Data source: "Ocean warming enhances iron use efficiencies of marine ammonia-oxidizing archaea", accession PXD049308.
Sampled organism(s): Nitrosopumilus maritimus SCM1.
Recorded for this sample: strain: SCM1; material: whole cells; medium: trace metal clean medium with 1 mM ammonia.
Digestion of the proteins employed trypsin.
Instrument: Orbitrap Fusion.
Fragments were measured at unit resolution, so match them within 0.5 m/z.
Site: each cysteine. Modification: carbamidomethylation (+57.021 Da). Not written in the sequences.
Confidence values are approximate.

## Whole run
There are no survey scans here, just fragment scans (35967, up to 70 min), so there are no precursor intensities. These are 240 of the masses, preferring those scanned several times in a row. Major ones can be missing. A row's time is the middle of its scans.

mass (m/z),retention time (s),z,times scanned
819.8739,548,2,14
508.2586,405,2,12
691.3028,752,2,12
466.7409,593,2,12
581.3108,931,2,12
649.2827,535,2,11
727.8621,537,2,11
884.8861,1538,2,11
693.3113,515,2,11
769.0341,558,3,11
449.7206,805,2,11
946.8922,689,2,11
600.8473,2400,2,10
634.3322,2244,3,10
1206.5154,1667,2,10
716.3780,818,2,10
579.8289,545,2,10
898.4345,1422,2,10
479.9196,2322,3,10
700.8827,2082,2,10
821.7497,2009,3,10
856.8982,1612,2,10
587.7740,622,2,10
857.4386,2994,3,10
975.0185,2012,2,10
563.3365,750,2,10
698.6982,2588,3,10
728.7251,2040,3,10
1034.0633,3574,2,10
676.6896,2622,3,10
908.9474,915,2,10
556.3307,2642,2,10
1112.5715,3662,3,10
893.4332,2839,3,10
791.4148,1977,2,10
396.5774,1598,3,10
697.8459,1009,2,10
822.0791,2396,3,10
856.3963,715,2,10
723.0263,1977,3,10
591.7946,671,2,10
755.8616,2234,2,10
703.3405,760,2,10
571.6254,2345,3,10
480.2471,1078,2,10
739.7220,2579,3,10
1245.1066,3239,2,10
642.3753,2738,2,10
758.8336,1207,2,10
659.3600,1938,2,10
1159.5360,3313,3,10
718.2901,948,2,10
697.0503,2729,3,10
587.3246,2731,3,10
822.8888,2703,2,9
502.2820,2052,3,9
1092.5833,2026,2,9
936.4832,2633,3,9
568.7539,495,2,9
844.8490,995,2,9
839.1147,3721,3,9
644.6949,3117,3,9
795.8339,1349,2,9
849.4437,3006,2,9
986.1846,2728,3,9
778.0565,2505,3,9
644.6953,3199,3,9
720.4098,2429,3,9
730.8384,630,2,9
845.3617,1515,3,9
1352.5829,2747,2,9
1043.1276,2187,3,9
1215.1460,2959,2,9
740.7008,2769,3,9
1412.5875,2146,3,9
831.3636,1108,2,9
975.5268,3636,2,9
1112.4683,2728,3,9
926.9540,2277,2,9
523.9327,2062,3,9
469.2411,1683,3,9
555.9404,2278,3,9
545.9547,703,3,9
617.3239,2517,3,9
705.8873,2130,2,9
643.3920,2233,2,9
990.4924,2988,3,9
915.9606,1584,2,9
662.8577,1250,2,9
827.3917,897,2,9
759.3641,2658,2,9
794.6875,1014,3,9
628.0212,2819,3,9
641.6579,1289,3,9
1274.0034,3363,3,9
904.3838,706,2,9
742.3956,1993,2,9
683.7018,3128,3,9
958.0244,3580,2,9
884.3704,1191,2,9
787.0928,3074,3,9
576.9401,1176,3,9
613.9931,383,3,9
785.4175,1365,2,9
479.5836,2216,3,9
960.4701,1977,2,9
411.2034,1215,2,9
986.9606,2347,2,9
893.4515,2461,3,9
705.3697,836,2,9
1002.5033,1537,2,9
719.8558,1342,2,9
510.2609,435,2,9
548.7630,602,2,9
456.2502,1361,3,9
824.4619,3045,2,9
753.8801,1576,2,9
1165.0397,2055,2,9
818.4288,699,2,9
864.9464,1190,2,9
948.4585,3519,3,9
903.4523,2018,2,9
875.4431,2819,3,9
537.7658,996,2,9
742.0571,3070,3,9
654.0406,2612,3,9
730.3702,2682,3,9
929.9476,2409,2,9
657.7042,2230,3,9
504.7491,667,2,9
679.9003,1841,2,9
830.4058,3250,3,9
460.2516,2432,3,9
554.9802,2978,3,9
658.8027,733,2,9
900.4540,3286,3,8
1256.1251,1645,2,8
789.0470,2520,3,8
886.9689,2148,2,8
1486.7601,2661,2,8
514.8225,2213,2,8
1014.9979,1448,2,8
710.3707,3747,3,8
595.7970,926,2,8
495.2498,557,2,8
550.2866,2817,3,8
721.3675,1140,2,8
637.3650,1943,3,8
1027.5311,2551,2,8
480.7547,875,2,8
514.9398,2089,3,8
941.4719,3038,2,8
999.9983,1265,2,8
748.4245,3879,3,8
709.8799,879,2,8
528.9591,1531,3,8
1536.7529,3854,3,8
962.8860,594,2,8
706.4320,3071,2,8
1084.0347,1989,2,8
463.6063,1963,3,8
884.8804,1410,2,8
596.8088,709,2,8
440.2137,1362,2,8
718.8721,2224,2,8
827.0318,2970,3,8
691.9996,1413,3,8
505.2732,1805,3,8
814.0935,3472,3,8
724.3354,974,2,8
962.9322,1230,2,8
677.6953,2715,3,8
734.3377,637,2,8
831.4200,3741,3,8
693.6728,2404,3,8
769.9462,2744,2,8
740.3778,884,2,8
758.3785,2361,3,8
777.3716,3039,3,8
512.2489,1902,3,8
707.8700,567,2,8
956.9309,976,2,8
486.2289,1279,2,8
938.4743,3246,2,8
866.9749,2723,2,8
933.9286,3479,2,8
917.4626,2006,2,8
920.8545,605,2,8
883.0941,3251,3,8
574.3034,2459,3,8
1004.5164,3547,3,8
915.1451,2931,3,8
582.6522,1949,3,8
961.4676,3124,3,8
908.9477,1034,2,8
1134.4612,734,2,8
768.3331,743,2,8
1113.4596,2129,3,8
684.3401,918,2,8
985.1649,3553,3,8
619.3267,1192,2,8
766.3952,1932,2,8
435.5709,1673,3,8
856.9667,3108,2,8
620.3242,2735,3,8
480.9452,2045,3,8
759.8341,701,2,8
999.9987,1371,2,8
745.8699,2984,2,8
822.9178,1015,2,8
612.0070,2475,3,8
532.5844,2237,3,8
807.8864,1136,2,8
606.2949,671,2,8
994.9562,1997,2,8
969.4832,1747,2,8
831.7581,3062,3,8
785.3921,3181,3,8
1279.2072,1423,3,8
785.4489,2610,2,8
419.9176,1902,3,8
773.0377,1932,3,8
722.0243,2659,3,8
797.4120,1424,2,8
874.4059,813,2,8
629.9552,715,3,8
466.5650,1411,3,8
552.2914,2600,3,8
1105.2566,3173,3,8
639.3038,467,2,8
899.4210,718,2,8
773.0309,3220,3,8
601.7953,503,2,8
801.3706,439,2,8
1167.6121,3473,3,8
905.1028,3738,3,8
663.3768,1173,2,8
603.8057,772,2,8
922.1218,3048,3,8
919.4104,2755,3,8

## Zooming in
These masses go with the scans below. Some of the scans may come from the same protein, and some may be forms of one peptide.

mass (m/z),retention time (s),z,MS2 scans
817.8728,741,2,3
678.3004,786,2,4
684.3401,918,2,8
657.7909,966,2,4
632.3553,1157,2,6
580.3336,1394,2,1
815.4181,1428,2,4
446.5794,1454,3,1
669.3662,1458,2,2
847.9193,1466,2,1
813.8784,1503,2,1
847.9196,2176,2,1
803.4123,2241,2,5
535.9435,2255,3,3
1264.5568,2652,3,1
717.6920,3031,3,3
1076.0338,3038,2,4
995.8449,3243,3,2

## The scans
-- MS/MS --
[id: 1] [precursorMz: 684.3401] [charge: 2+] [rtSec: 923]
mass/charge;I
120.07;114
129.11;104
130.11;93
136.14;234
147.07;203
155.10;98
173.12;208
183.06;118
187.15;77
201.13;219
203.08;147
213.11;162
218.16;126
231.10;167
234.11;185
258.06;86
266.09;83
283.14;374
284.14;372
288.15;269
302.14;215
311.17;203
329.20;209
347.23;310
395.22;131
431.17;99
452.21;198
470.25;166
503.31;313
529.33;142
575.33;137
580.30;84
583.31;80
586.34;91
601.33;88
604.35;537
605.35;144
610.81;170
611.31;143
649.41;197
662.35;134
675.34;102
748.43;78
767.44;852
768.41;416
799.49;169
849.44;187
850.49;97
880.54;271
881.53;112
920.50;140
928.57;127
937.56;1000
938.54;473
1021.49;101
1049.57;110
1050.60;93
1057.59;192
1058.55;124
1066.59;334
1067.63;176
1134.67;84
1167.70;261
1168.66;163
Interpreted peaks: 937.56 = y_9 | 767.44 = y_7 | 604.35 = y_6 | 938.54 = y_9 M+1 | 768.41 = y_7 M+1 | 1066.59 = y_10 | 503.31 = y_5 | 347.23 = y_3 | 880.54 = y_8 | 1167.70 = y_11 | 136.14 = Y immonium | 201.13 = b_2 | 302.14 = b_3 | 329.20 = y_3-H2O | 173.12 = a_2 | 147.07 = y_1 | 1067.63 = y_10 M+1 | 470.25 = b_5-H2O | 1168.66 = y_11 M+1 | 605.35 = y_6 M+1 | 920.50 = y_9-NH3 | 218.16 = y_2 | 183.06 = b_2-H2O | 881.53 = y_8 M+1 | 1049.57 = y_10-NH3 | 129.11 = y_1-H2O | 675.34 = p-H2O++ | 1021.49 = b_10 | 431.17 = b_4 | 586.34 = y_6-H2O | 601.33 = b_6 | 583.31 = b_6-H2O
Putative peptide: EATEGLYTGVEAK
Match confidence: confident

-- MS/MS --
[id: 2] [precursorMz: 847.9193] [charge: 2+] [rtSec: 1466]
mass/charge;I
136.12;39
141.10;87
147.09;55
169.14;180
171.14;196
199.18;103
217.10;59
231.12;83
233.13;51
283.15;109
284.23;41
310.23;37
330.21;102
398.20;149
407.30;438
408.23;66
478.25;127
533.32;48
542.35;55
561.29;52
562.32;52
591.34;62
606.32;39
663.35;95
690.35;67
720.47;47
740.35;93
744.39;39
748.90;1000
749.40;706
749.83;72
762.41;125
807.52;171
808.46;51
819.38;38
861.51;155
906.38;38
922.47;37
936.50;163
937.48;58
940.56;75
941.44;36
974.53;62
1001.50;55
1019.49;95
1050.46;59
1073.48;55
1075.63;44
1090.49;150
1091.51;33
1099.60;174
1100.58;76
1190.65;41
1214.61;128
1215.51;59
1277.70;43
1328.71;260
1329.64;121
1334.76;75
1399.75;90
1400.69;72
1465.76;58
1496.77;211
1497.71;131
Interpreted peaks: 171.14 = b_2 | 807.52 = y_7 | 1090.49 = a_10 | 147.09 = y_1 | 808.46 = y_7 M+1 | 136.12 = Y immonium | 819.38 = y_14++ | 922.47 = y_8
Putative peptide: GIIINDFDDDGYPIK
Match confidence: fairly confident

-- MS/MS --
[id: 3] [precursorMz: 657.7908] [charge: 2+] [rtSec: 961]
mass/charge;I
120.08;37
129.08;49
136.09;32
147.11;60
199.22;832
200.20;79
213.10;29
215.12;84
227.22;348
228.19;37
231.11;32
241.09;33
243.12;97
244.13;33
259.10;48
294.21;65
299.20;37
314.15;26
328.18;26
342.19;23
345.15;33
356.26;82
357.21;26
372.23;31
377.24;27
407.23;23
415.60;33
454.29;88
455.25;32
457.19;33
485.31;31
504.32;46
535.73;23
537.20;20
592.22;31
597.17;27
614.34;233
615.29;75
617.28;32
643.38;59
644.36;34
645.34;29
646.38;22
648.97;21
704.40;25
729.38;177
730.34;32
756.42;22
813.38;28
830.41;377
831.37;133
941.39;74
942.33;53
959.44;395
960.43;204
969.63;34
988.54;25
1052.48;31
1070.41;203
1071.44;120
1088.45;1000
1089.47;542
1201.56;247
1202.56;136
Interpreted peaks: 1088.45 = y_8 | 199.22 = a_2 | 1089.47 = y_8 M+1 | 959.44 = y_7 | 830.41 = y_6 | 227.22 = b_2 | 1201.56 = y_9 | 614.34 = y_4 | 960.43 = y_7 M+1 | 1070.41 = y_8-H2O | 729.38 = y_5 | 1202.56 = y_9 M+1 | 831.37 = y_6 M+1 | 454.29 = y_3 | 356.26 = b_3 | 615.29 = y_4 M+1 | 941.39 = y_7-H2O | 294.21 = y_2 | 147.11 = y_1 | 129.08 = y_1-H2O | 120.08 = F immonium | 730.34 = y_5 M+1 | 455.25 = y_3 M+1 | 485.31 = b_4 | 813.38 = y_6-NH3 | 357.21 = b_3 M+1 | 648.97 = p-H2O++
Putative peptide: ILEETDCCFK
Match confidence: confident

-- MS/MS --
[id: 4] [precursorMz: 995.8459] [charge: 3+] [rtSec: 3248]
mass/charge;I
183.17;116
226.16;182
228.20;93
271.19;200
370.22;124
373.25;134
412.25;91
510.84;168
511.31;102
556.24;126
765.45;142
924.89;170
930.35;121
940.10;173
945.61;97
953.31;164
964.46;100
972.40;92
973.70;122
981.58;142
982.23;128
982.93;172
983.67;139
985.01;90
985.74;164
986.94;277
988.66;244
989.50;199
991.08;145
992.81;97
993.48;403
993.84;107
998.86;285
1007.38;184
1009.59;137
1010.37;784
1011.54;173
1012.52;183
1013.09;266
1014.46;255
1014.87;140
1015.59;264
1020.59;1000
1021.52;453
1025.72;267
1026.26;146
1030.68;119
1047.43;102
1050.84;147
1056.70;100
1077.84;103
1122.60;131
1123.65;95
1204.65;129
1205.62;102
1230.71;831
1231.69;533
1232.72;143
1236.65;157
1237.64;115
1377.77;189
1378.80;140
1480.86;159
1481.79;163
Interpreted peaks: 1020.59 = y_9 | 1230.71 = y_11 | 1231.69 = y_11 M+1 | 1021.52 = y_9 M+1 | 271.19 = b_3 | 1377.77 = y_12 | 510.84 = y_9++ | 1236.65 = b_12 | 765.45 = y_6 | 981.58 = a_10 | 1378.80 = y_12 M+1 | 983.67 = b_18++ | 1009.59 = b_10 | 1122.60 = b_11 | 556.24 = b_6 | 370.22 = b_4 | 1237.64 = b_12 M+1 | 1123.65 = b_11 M+1
Putative peptide: AAQVADPENLINPQFFPIPASPYTAWK
Match confidence: fairly confident

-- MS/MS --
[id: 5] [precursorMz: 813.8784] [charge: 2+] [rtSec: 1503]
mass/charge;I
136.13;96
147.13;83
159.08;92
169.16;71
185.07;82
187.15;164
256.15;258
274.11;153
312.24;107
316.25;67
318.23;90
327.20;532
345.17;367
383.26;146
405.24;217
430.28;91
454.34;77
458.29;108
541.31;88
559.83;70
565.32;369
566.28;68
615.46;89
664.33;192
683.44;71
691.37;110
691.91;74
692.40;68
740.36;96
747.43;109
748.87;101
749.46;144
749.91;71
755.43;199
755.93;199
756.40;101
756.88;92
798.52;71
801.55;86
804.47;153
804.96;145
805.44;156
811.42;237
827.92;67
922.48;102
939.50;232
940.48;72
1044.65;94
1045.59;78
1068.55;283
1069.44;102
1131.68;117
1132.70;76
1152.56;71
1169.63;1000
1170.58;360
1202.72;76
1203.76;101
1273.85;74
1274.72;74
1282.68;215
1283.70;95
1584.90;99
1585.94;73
Interpreted peaks: 1169.63 = y_10 | 327.20 = b_4-H2O | 565.32 = y_5 | 345.17 = b_4 | 1170.58 = y_10 M+1 | 1068.55 = y_9 | 256.15 = b_3-H2O | 811.42 = y_7 | 939.50 = y_8 | 405.24 = y_4 | 1282.68 = y_11 | 664.33 = y_6 | 187.15 = b_2 | 274.11 = b_3 | 804.96 = p-H2O++ | 747.43 = y_14-H2O++ | 458.29 = b_5 | 1069.44 = y_9 M+1 | 922.48 = y_8-NH3 | 1283.70 = y_11 M+1 | 1044.65 = b_10-H2O | 159.08 = a_2 | 430.28 = a_5 | 318.23 = y_3 | 541.31 = b_6-H2O | 147.13 = y_1 | 940.48 = y_8 M+1 | 169.16 = b_2-H2O | 798.52 = b_8-H2O | 1152.56 = y_10-NH3 | 566.28 = y_5 M+1
Putative peptide: DASAITEQFVCSGNK
Match confidence: confident

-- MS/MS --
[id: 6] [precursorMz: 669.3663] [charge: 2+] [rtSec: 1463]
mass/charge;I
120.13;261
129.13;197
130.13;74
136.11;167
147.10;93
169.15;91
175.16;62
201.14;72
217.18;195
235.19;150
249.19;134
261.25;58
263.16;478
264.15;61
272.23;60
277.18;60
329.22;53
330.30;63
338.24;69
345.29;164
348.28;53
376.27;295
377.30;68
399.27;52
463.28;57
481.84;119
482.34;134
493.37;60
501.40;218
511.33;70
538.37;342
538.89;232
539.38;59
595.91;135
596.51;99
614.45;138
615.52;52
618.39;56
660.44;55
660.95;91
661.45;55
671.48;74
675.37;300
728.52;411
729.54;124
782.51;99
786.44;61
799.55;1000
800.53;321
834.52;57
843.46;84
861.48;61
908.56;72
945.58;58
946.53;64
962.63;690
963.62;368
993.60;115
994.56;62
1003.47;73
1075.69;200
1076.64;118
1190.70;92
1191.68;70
Interpreted peaks: 799.55 = y_7 | 962.63 = y_8 | 263.16 = b_2 | 728.52 = y_6 | 963.62 = y_8 M+1 | 538.37 = y_9++ | 800.53 = y_7 M+1 | 376.27 = b_3 | 501.40 = y_4 | 1075.69 = y_9 | 129.13 = y_1-H2O | 136.11 = Y immonium | 345.29 = y_3 | 235.19 = a_2 | 614.45 = y_5 | 595.91 = y_10++ | 729.54 = y_6 M+1 | 481.84 = y_8++ | 1076.64 = y_9 M+1 | 993.60 = b_8 | 782.51 = y_7-NH3 | 147.10 = y_1 | 1190.70 = y_10 | 511.33 = a_4 | 1191.68 = b_10 | 377.30 = b_3 M+1 | 994.56 = b_8 M+1 | 945.58 = y_8-NH3 | 660.44 = p-H2O++ | 348.28 = a_3 | 615.52 = y_5 M+1
Putative peptide: FDLYANIRPTK
Match confidence: confident

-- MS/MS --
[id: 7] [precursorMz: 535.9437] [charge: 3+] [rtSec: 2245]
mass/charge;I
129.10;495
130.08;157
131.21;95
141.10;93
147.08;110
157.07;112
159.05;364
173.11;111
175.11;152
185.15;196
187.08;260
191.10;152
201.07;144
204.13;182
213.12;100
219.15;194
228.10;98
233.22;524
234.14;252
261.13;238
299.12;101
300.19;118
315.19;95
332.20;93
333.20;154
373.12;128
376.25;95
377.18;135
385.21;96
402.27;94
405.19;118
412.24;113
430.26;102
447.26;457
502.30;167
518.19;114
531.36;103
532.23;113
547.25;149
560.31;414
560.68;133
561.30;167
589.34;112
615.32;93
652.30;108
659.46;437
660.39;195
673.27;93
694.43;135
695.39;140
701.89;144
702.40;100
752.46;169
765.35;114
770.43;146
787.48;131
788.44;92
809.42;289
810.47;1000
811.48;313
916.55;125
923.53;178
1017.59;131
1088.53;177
Interpreted peaks: 129.10 = y_1-H2O | 447.26 = y_4 or b_4 | 659.46 = y_6 | 560.31 = y_5 | 159.05 = a_2 | 187.08 = b_2 | 660.39 = y_6 M+1 | 204.13 = y_2 | 1088.53 = y_10 | 333.20 = y_3 | 770.43 = y_7-NH3 | 1017.59 = y_9 | 787.48 = y_7 | 916.55 = y_8 | 300.19 = b_3 | 518.19 = b_5 | 589.34 = b_6 | 147.08 = y_1 | 430.26 = y_4-NH3 or b_4-NH3 | 315.19 = y_3-H2O
Putative peptide: DAIFAATEQVINEGK
Match confidence: confident

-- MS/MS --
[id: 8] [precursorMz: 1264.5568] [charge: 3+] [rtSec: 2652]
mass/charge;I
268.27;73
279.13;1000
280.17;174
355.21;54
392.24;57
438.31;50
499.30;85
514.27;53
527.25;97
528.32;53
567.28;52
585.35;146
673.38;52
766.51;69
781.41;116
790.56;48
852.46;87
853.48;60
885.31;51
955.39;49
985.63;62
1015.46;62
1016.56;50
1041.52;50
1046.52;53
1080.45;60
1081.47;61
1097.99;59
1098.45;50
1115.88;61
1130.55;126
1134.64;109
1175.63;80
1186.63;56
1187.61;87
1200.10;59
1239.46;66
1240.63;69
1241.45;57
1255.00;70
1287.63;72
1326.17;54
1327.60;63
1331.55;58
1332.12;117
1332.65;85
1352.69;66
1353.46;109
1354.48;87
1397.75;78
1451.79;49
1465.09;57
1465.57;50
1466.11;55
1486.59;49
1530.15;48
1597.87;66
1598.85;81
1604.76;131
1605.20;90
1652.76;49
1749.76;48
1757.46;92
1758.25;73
Interpreted peaks: none
Putative peptide: no reliable match

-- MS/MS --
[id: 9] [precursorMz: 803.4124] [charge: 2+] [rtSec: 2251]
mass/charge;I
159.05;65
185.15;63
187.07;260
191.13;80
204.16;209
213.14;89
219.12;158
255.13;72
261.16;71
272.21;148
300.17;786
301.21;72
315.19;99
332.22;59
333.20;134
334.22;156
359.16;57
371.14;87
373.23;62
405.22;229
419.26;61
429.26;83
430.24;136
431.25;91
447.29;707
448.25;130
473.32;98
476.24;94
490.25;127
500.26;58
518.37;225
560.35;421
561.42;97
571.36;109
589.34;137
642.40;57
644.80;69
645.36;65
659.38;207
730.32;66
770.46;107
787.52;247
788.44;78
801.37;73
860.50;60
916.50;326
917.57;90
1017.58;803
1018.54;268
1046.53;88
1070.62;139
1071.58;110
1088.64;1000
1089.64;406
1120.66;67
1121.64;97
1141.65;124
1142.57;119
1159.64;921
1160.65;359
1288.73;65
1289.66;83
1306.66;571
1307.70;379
The same neutral mass as scan 7, in a different charge state and at about the same time. The peaks in common include that scan's y_2, y_3, y_5, y_6, y_7, y_8, y_9 and y_10.
Interpreted peaks: 1088.64 = y_10 | 1159.64 = y_11 | 1017.58 = y_9 | 300.17 = b_3 | 447.29 = y_4 or b_4 | 1306.66 = y_12 | 560.35 = y_5 | 1089.64 = y_10 M+1 | 1307.70 = y_12 M+1 | 1160.65 = y_11 M+1 | 916.50 = y_8 | 1018.54 = y_9 M+1 | 187.07 = b_2 | 787.52 = y_7 | 518.37 = b_5 | 204.16 = y_2 | 659.38 = y_6 | 272.21 = a_3 | 1070.62 = y_10-H2O | 589.34 = b_6 | 430.24 = y_4-NH3 or b_4-NH3 | 333.20 = y_3 | 490.25 = a_5 | 1141.65 = b_11-H2O or y_11-H2O | 571.36 = b_6-H2O | 770.46 = y_7-NH3 | 315.19 = y_3-H2O | 561.42 = y_5 M+1 | 917.57 = y_8 M+1 | 1046.53 = b_10 | 1289.66 = y_12-NH3 | 429.26 = b_4-H2O or y_4-H2O | 788.44 = y_7 M+1 | 801.37 = b_8-H2O | 644.80 = y_12-H2O++ | 1288.73 = y_12-H2O | 159.05 = a_2 | 419.26 = a_4 | 500.26 = b_5-H2O | 642.40 = y_6-NH3
Putative peptide: DAIFAATEQVINEGK
Match confidence: confident

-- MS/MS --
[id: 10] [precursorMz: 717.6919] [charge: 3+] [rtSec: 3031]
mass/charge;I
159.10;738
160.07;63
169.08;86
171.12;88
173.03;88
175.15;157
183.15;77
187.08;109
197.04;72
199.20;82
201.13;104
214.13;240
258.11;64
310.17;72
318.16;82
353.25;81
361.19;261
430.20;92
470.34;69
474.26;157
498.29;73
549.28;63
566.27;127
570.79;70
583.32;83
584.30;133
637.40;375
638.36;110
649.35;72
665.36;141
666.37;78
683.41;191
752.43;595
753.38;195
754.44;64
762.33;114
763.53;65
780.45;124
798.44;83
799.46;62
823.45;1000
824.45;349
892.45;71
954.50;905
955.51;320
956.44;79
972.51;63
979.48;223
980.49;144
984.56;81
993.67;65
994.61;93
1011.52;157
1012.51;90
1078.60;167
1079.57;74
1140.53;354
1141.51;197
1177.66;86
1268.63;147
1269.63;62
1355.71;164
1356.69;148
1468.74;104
Interpreted peaks: 823.45 = y_7 | 954.50 = y_8 | 159.10 = W immonium | 752.43 = y_6 | 637.40 = y_5 | 1140.53 = y_9 | 824.45 = y_7 M+1 | 955.51 = y_8 M+1 | 361.19 = y_3 | 214.13 = b_2 | 1141.51 = y_9 M+1 | 753.38 = y_6 M+1 | 683.41 = b_7 | 1355.71 = y_12 | 474.26 = y_4 | 1011.52 = b_11 | 175.15 = y_1 | 1356.69 = y_12 M+1 | 1268.63 = y_11 | 584.30 = b_6 | 566.27 = b_6-H2O | 638.36 = y_5 M+1 | 1468.74 = y_13 | 1012.51 = b_11 M+1 | 197.04 = b_2-NH3 | 570.79 = y_9++ | 993.67 = b_11-H2O | 1269.63 = y_11 M+1
Putative peptide: VNPTATVLSGAWMADYLGER
Match confidence: confident

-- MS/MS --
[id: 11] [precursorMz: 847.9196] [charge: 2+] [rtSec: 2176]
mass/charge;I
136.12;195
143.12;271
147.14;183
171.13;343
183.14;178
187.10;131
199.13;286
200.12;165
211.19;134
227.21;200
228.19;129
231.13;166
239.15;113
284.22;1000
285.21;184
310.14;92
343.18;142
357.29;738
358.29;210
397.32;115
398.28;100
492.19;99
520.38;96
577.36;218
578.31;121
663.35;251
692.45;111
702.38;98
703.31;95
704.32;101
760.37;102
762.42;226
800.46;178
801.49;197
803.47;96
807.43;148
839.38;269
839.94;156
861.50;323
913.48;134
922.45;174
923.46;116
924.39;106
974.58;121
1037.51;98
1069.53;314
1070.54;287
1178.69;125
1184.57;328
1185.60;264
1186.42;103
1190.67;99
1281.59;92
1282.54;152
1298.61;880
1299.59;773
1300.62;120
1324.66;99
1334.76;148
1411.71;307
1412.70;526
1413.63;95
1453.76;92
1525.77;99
The same precursor as scan 2, but 12 min later. The peaks in common include that scan's b_2, y_1, y_7 and y_8.
Interpreted peaks: 284.22 = b_3 | 1298.61 = y_11 | 1299.59 = y_11 M+1 | 357.29 = y_3 | 171.13 = b_2 | 1184.57 = y_10 | 1069.53 = y_9 | 1411.71 = y_12 | 143.12 = a_2 | 1185.60 = y_10 M+1 | 577.36 = y_5 | 358.29 = y_3 M+1 | 136.12 = Y immonium | 147.14 = y_1 | 922.45 = y_8 | 807.43 = y_7 | 923.46 = y_8 M+1 | 397.32 = b_4 | 692.45 = y_6 | 520.38 = y_4 | 1281.59 = y_11-NH3
Putative peptide: GIIINDFDDDGYPIK
Match confidence: confident

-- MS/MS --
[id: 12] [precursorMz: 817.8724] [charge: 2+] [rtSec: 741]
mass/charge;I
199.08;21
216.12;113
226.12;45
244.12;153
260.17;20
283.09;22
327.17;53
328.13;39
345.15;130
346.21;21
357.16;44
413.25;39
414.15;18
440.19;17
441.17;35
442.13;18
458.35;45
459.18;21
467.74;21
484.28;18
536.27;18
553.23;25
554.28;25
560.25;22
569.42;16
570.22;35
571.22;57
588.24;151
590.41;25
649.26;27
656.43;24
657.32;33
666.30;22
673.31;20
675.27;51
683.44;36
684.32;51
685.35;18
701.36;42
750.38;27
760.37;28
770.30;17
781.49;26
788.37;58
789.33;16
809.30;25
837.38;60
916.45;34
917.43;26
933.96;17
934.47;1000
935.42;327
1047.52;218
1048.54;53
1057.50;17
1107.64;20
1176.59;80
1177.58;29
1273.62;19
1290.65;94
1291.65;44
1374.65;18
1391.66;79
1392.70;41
Interpreted peaks: 934.47 = y_8 | 935.42 = y_8 M+1 | 1047.52 = y_9 | 244.12 = b_2 | 588.24 = b_5 | 345.15 = b_3 | 216.12 = a_2 | 1290.65 = y_11 | 1176.59 = y_10 | 1391.66 = y_12 | 837.38 = y_7 | 571.22 = b_5-NH3 | 1048.54 = y_9 M+1 | 327.17 = b_3-H2O | 684.32 = b_6-NH3 | 226.12 = b_2-H2O | 458.35 = y_4-H2O | 1291.65 = y_11 M+1 | 701.36 = b_6 | 1392.70 = y_12 M+1 | 683.44 = b_6-H2O | 441.17 = b_4-H2O | 570.22 = b_5-H2O | 916.45 = y_8-H2O | 1177.58 = y_10 M+1 | 750.38 = y_6 | 781.49 = b_7-NH3 | 590.41 = y_5 | 560.25 = a_5 | 467.74 = y_8++ | 260.17 = y_2 | 685.35 = b_6-NH3 M+1
Putative peptide: NETNELPSCNSEIK
Match confidence: confident

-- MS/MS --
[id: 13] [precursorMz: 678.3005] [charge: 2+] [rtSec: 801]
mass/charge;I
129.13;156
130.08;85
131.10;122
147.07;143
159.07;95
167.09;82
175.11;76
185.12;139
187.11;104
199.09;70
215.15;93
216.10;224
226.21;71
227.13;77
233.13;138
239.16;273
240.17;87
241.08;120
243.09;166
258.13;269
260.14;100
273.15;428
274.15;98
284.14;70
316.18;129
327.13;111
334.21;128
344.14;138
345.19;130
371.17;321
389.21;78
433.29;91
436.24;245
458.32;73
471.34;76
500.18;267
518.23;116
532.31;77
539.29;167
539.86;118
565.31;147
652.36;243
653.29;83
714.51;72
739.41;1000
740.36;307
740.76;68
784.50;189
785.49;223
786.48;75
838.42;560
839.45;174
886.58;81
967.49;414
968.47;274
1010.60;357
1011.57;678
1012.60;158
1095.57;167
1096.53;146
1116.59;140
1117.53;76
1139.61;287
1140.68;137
Interpreted peaks: 739.41 = y_7 | 838.42 = y_8 | 967.49 = y_9 | 371.17 = b_3-H2O | 740.36 = y_7 M+1 | 968.47 = y_9 M+1 | 500.18 = b_4-H2O | 436.24 = y_4 | 652.36 = y_6 | 839.45 = y_8 M+1 | 1095.57 = y_10 | 243.09 = b_2-H2O | 565.31 = y_5 | 1096.53 = y_10 M+1 | 233.13 = a_2 | 518.23 = b_4 | 653.29 = y_6 M+1 | 389.21 = b_3 | 175.11 = y_1
Putative peptide: EMQEVSSEGGFR
Match confidence: confident

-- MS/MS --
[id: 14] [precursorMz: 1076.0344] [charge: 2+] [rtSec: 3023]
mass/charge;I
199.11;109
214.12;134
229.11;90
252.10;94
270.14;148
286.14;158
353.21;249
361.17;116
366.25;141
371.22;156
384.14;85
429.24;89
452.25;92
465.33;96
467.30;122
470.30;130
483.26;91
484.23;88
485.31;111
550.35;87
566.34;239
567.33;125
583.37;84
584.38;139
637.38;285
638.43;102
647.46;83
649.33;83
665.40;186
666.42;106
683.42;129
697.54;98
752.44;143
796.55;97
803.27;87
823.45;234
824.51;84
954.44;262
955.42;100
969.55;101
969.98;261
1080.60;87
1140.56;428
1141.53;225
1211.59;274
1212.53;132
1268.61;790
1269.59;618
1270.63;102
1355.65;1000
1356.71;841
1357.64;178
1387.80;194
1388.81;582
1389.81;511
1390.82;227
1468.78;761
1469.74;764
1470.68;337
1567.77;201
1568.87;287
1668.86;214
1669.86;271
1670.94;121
Same neutral mass as scan 10, at another charge and at about the same time. The peaks in common include that scan's y_5, y_6, y_7, y_8, y_9, y_11, y_12 and y_13.
Interpreted peaks: 1355.65 = y_12 | 1356.71 = y_12 M+1 | 1268.61 = y_11 | 1469.74 = y_13 M+1 | 1468.78 = y_13 | 1269.59 = y_11 M+1 | 1140.56 = y_9 | 637.38 = y_5 | 1211.59 = y_10 | 1669.86 = y_15 M+1 | 954.44 = y_8 | 566.34 = b_6-H2O | 823.45 = y_7 | 1141.53 = y_9 M+1 | 1668.86 = y_15 | 1567.77 = y_14 | 665.40 = b_7-H2O | 286.14 = y_2-H2O | 752.44 = y_6 | 584.38 = b_6 | 214.12 = b_2 | 1212.53 = y_10 M+1 | 683.42 = b_7 | 361.17 = y_3 | 638.43 = y_5 M+1 | 969.55 = y_18++ | 955.42 = y_8 M+1 | 796.55 = b_8 | 465.33 = b_5-H2O | 483.26 = b_5 | 824.51 = y_7 M+1
Putative peptide: VNPTATVLSGAWMADYLGER
Match confidence: confident

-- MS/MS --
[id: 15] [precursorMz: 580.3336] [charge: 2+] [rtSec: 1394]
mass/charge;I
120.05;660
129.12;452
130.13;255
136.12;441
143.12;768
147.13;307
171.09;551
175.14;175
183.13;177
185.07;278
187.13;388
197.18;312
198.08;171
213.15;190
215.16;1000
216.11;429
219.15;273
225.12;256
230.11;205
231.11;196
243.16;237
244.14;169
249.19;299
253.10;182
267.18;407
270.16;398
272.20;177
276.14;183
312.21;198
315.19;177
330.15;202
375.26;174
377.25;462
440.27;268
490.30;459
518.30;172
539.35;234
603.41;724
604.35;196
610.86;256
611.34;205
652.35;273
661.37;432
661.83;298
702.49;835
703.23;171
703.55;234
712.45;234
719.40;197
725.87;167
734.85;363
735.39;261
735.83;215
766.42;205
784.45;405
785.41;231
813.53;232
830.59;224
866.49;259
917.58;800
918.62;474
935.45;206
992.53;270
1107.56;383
Interpreted peaks: 215.16 = a_2 | 702.49 = y_6 | 917.58 = y_8 | 603.41 = y_5 | 918.62 = y_8 M+1 | 377.25 = y_3 | 490.30 = y_4 | 129.12 = y_1-H2O | 147.13 = y_1 | 652.35 = b_6-H2O | 440.27 = b_4-H2O | 866.49 = b_8-H2O | 225.12 = b_2-H2O | 243.16 = b_2 | 539.35 = b_5-H2O | 813.53 = y_7-NH3 | 830.59 = y_7 | 766.42 = b_7-NH3 | 330.15 = b_3 | 312.21 = b_3-H2O | 604.35 = y_5 M+1 | 276.14 = y_2
Putative peptide: ELSQVLLTEK
Match confidence: confident

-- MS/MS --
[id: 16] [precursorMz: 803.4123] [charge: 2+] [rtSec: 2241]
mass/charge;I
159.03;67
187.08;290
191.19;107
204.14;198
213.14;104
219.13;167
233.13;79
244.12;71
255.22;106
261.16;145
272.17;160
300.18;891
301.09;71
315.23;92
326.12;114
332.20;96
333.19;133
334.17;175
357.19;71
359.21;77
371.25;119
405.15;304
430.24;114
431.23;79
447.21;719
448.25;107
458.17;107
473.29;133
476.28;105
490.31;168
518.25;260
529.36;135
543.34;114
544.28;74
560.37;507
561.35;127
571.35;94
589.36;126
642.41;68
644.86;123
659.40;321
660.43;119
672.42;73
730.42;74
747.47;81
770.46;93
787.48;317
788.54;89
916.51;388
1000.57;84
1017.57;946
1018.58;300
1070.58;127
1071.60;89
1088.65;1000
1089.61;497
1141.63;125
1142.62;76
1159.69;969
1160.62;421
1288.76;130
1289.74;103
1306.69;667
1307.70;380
Same precursor as scan 9 and at about the same time. Shared peaks include that scan's y_5, y_6, y_7, y_8, y_9, y_10, y_11 and y_12.
Interpreted peaks: 1088.65 = y_10 | 1159.69 = y_11 | 1017.57 = y_9 | 300.18 = b_3 | 447.21 = y_4 or b_4 | 1306.69 = y_12 | 560.37 = y_5 | 1089.61 = y_10 M+1 | 1160.62 = y_11 M+1 | 916.51 = y_8 | 1307.70 = y_12 M+1 | 659.40 = y_6 | 787.48 = y_7 | 1018.58 = y_9 M+1 | 187.08 = b_2 | 518.25 = b_5 | 204.14 = y_2 | 490.31 = a_5 | 272.17 = a_3 | 333.19 = y_3 | 1288.76 = y_12-H2O | 1070.58 = y_10-H2O | 589.36 = b_6 | 1141.63 = b_11-H2O or y_11-H2O | 644.86 = y_12-H2O++ | 660.43 = y_6 M+1 | 430.24 = y_4-NH3 or b_4-NH3 | 543.34 = y_5-NH3 | 1289.74 = y_12-H2O M+1 | 571.35 = b_6-H2O | 770.46 = y_7-NH3 | 315.23 = y_3-H2O | 788.54 = y_7 M+1 | 1000.57 = y_9-NH3 | 672.42 = b_7-H2O | 642.41 = y_6-NH3 | 159.03 = a_2
Putative peptide: DAIFAATEQVINEGK
Match confidence: confident

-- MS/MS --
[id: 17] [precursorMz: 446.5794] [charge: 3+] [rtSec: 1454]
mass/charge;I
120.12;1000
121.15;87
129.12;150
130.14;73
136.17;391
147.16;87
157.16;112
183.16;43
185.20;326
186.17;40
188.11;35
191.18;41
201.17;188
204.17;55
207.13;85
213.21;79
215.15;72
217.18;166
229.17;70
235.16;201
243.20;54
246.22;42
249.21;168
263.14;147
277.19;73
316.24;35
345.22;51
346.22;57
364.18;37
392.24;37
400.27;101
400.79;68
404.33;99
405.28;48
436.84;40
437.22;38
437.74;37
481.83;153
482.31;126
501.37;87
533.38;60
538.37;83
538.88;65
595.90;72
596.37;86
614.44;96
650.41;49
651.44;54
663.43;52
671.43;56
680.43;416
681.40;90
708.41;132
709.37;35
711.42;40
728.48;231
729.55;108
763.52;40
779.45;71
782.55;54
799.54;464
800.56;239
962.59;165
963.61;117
Same neutral mass as scan 6, at another charge and at about the same time. Shared peaks include scan 6's y_4, y_5, y_6, y_7, y_8, y_8++, y_9++ and y_10++.
Interpreted peaks: 120.12 = F immonium | 799.54 = y_7 | 136.17 = Y immonium | 800.56 = y_7 M+1 | 728.48 = y_6 | 235.16 = a_2 | 962.59 = y_8 | 481.83 = y_8++ | 129.12 = y_1-H2O | 263.14 = b_2 | 963.61 = y_8 M+1 | 729.55 = y_6 M+1 | 400.27 = y_7++ | 614.44 = y_5 | 147.16 = y_1 | 501.37 = y_4 | 538.37 = y_9++ | 595.90 = y_10++ | 345.22 = y_3 | 711.42 = y_6-NH3
Putative peptide: FDLYANIRPTK
Match confidence: confident

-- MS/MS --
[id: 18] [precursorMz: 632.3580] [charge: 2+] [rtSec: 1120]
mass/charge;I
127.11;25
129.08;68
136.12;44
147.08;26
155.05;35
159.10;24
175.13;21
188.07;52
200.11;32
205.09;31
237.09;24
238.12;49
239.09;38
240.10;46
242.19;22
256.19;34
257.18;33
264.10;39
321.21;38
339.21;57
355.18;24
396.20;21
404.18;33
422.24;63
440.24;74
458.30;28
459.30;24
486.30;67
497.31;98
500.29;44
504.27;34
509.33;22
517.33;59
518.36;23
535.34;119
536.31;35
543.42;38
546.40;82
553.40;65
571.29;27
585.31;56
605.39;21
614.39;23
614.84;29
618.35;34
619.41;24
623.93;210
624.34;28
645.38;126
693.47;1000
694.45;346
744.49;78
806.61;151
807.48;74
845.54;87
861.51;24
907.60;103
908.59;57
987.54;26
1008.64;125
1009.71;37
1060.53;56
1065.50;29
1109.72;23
Interpreted peaks: 693.47 = y_7 | 694.45 = y_7 M+1 | 806.61 = y_8 | 1008.64 = y_10 | 907.60 = y_9 | 497.31 = y_5 | 546.40 = y_11-H2O++ | 440.24 = b_5-H2O | 807.48 = y_8 M+1 | 553.40 = b_6-H2O | 339.21 = b_4-H2O | 908.59 = y_9 M+1 | 238.12 = b_3-H2O | 543.42 = a_6 | 1009.71 = y_10 M+1 | 155.05 = b_2 | 256.19 = b_3 | 458.30 = b_5 | 571.29 = b_6 | 127.11 = a_2 | 1109.72 = y_11 | 175.13 = y_1
Putative peptide: GPTTTIPVPGAPR
Match confidence: confident

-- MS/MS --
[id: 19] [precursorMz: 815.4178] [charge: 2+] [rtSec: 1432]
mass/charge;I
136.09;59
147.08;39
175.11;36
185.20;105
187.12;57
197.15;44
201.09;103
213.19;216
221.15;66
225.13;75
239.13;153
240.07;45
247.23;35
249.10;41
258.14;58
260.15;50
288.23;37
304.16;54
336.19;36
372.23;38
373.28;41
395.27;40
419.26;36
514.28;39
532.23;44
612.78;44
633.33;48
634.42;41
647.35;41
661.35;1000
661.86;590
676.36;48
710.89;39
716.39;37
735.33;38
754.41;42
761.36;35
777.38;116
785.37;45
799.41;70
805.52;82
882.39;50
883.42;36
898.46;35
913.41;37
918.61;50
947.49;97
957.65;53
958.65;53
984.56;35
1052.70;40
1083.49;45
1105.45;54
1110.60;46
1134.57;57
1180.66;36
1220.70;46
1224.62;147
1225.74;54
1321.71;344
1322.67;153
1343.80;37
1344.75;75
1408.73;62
Interpreted peaks: 258.14 = y_2-NH3 | 260.15 = a_2 | 633.33 = y_6 | 532.23 = a_5 | 754.41 = b_7-NH3 | 1052.70 = y_10-H2O | 147.08 = y_1 | 372.23 = y_3 | 288.23 = b_2 | 1180.66 = y_11-H2O
Putative peptide: TWSGQNPLLSSSPQK
Match confidence: fairly confident

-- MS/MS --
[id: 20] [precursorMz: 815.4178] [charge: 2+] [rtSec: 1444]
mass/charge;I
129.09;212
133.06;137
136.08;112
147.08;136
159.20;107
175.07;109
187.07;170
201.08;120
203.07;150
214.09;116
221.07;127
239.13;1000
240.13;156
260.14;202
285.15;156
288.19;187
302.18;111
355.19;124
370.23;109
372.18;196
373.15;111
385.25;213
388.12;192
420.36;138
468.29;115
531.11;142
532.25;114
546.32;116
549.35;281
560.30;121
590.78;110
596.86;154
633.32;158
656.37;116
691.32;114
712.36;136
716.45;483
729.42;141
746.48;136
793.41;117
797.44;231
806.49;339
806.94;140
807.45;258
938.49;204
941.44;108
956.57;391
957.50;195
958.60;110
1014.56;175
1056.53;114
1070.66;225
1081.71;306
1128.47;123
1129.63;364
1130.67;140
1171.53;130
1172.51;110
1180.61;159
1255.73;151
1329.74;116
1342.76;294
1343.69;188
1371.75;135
Same precursor as scan 19 and at about the same time. The peaks in common include scan 19's b_2, y_1, y_3 and y_6.
Interpreted peaks: 956.57 = y_9 | 806.49 = p-H2O++ | 1342.76 = y_13 | 1070.66 = y_10 | 260.14 = a_2 | 372.18 = y_3 | 957.50 = y_9 M+1 | 1343.69 = y_13 M+1 | 288.19 = b_2 | 633.32 = y_6 | 1255.73 = y_12 | 729.42 = y_7-NH3 | 746.48 = y_7 | 147.08 = y_1 | 1171.53 = b_11 | 355.19 = y_3-NH3 | 560.30 = b_5 | 656.37 = b_6-H2O | 546.32 = y_5 | 1172.51 = b_11 M+1 | 159.20 = W immonium
Putative peptide: TWSGQNPLLSSSPQK
Match confidence: confident

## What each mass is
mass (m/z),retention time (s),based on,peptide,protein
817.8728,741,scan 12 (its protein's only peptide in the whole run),NETNELPSCNSEIK,GIY-YIG domain-containing protein (A9A274) (rests on one peptide)
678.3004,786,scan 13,EMQEVSSEGGFR,tRNA pseudouridine synthase D TruD (A9A5T9)
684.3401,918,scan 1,EATEGLYTGVEAK,Isocitrate dehydrogenase (NAD(+)) (A9A2N6)
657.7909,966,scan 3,ILEETDCCFK,Isocitrate dehydrogenase (NAD(+)) (A9A2N6)
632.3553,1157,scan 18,GPTTTIPVPGAPR,Isocitrate dehydrogenase (NAD(+)) (A9A2N6)
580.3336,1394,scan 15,ELSQVLLTEK,Uncharacterized protein (A9A4D8)
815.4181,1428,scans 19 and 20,TWSGQNPLLSSSPQK,Uncharacterized protein (A9A4D8)
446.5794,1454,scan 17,FDLYANIRPTK,Isocitrate dehydrogenase (NAD(+)) (A9A2N6)
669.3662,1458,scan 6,FDLYANIRPTK,Isocitrate dehydrogenase (NAD(+)) (A9A2N6)
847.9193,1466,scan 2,GIIINDFDDDGYPIK,bioD
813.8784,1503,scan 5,DASAITEQFVCSGNK,tRNA pseudouridine synthase D TruD (A9A5T9)
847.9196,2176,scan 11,GIIINDFDDDGYPIK,bioD
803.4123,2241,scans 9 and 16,DAIFAATEQVINEGK,Isocitrate dehydrogenase (NAD(+)) (A9A2N6)
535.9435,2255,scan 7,DAIFAATEQVINEGK,Isocitrate dehydrogenase (NAD(+)) (A9A2N6)
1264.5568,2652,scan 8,unassigned,-
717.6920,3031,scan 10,VNPTATVLSGAWMADYLGER,Isocitrate dehydrogenase (NAD(+)) (A9A2N6)
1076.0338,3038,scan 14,VNPTATVLSGAWMADYLGER,Isocitrate dehydrogenase (NAD(+)) (A9A2N6)
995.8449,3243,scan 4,AAQVADPENLINPQFFPIPASPYTAWK,bioD

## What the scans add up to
- Scans 1, 3, 6, 7, 9, 10, 14, 16, 17 and 18: 6 peptides of Isocitrate dehydrogenase (NAD(+)) (Nmar_1379, A9A2N6). These scans cover residues 62-84, 94-104, 122-134, 277-296 and 300-314 of its 343 residues.
- Scans 2, 4 and 11: 2 peptides of ATP-dependent dethiobiotin synthetase BioD (bioD, A9A5K8). These scans cover residues 60-86 and 170-184 of its 228 residues.
- Scans 5 and 13: 2 peptides of tRNA pseudouridine synthase D TruD (Nmar_1198, A9A5T9). These scans cover residues 86-100 and 343-354 of its 398 residues.
- Scans 15, 19 and 20: 2 peptides of Uncharacterized protein (Nmar_0731, A9A4D8). These scans cover residues 36-45 and 70-84 of its 124 residues.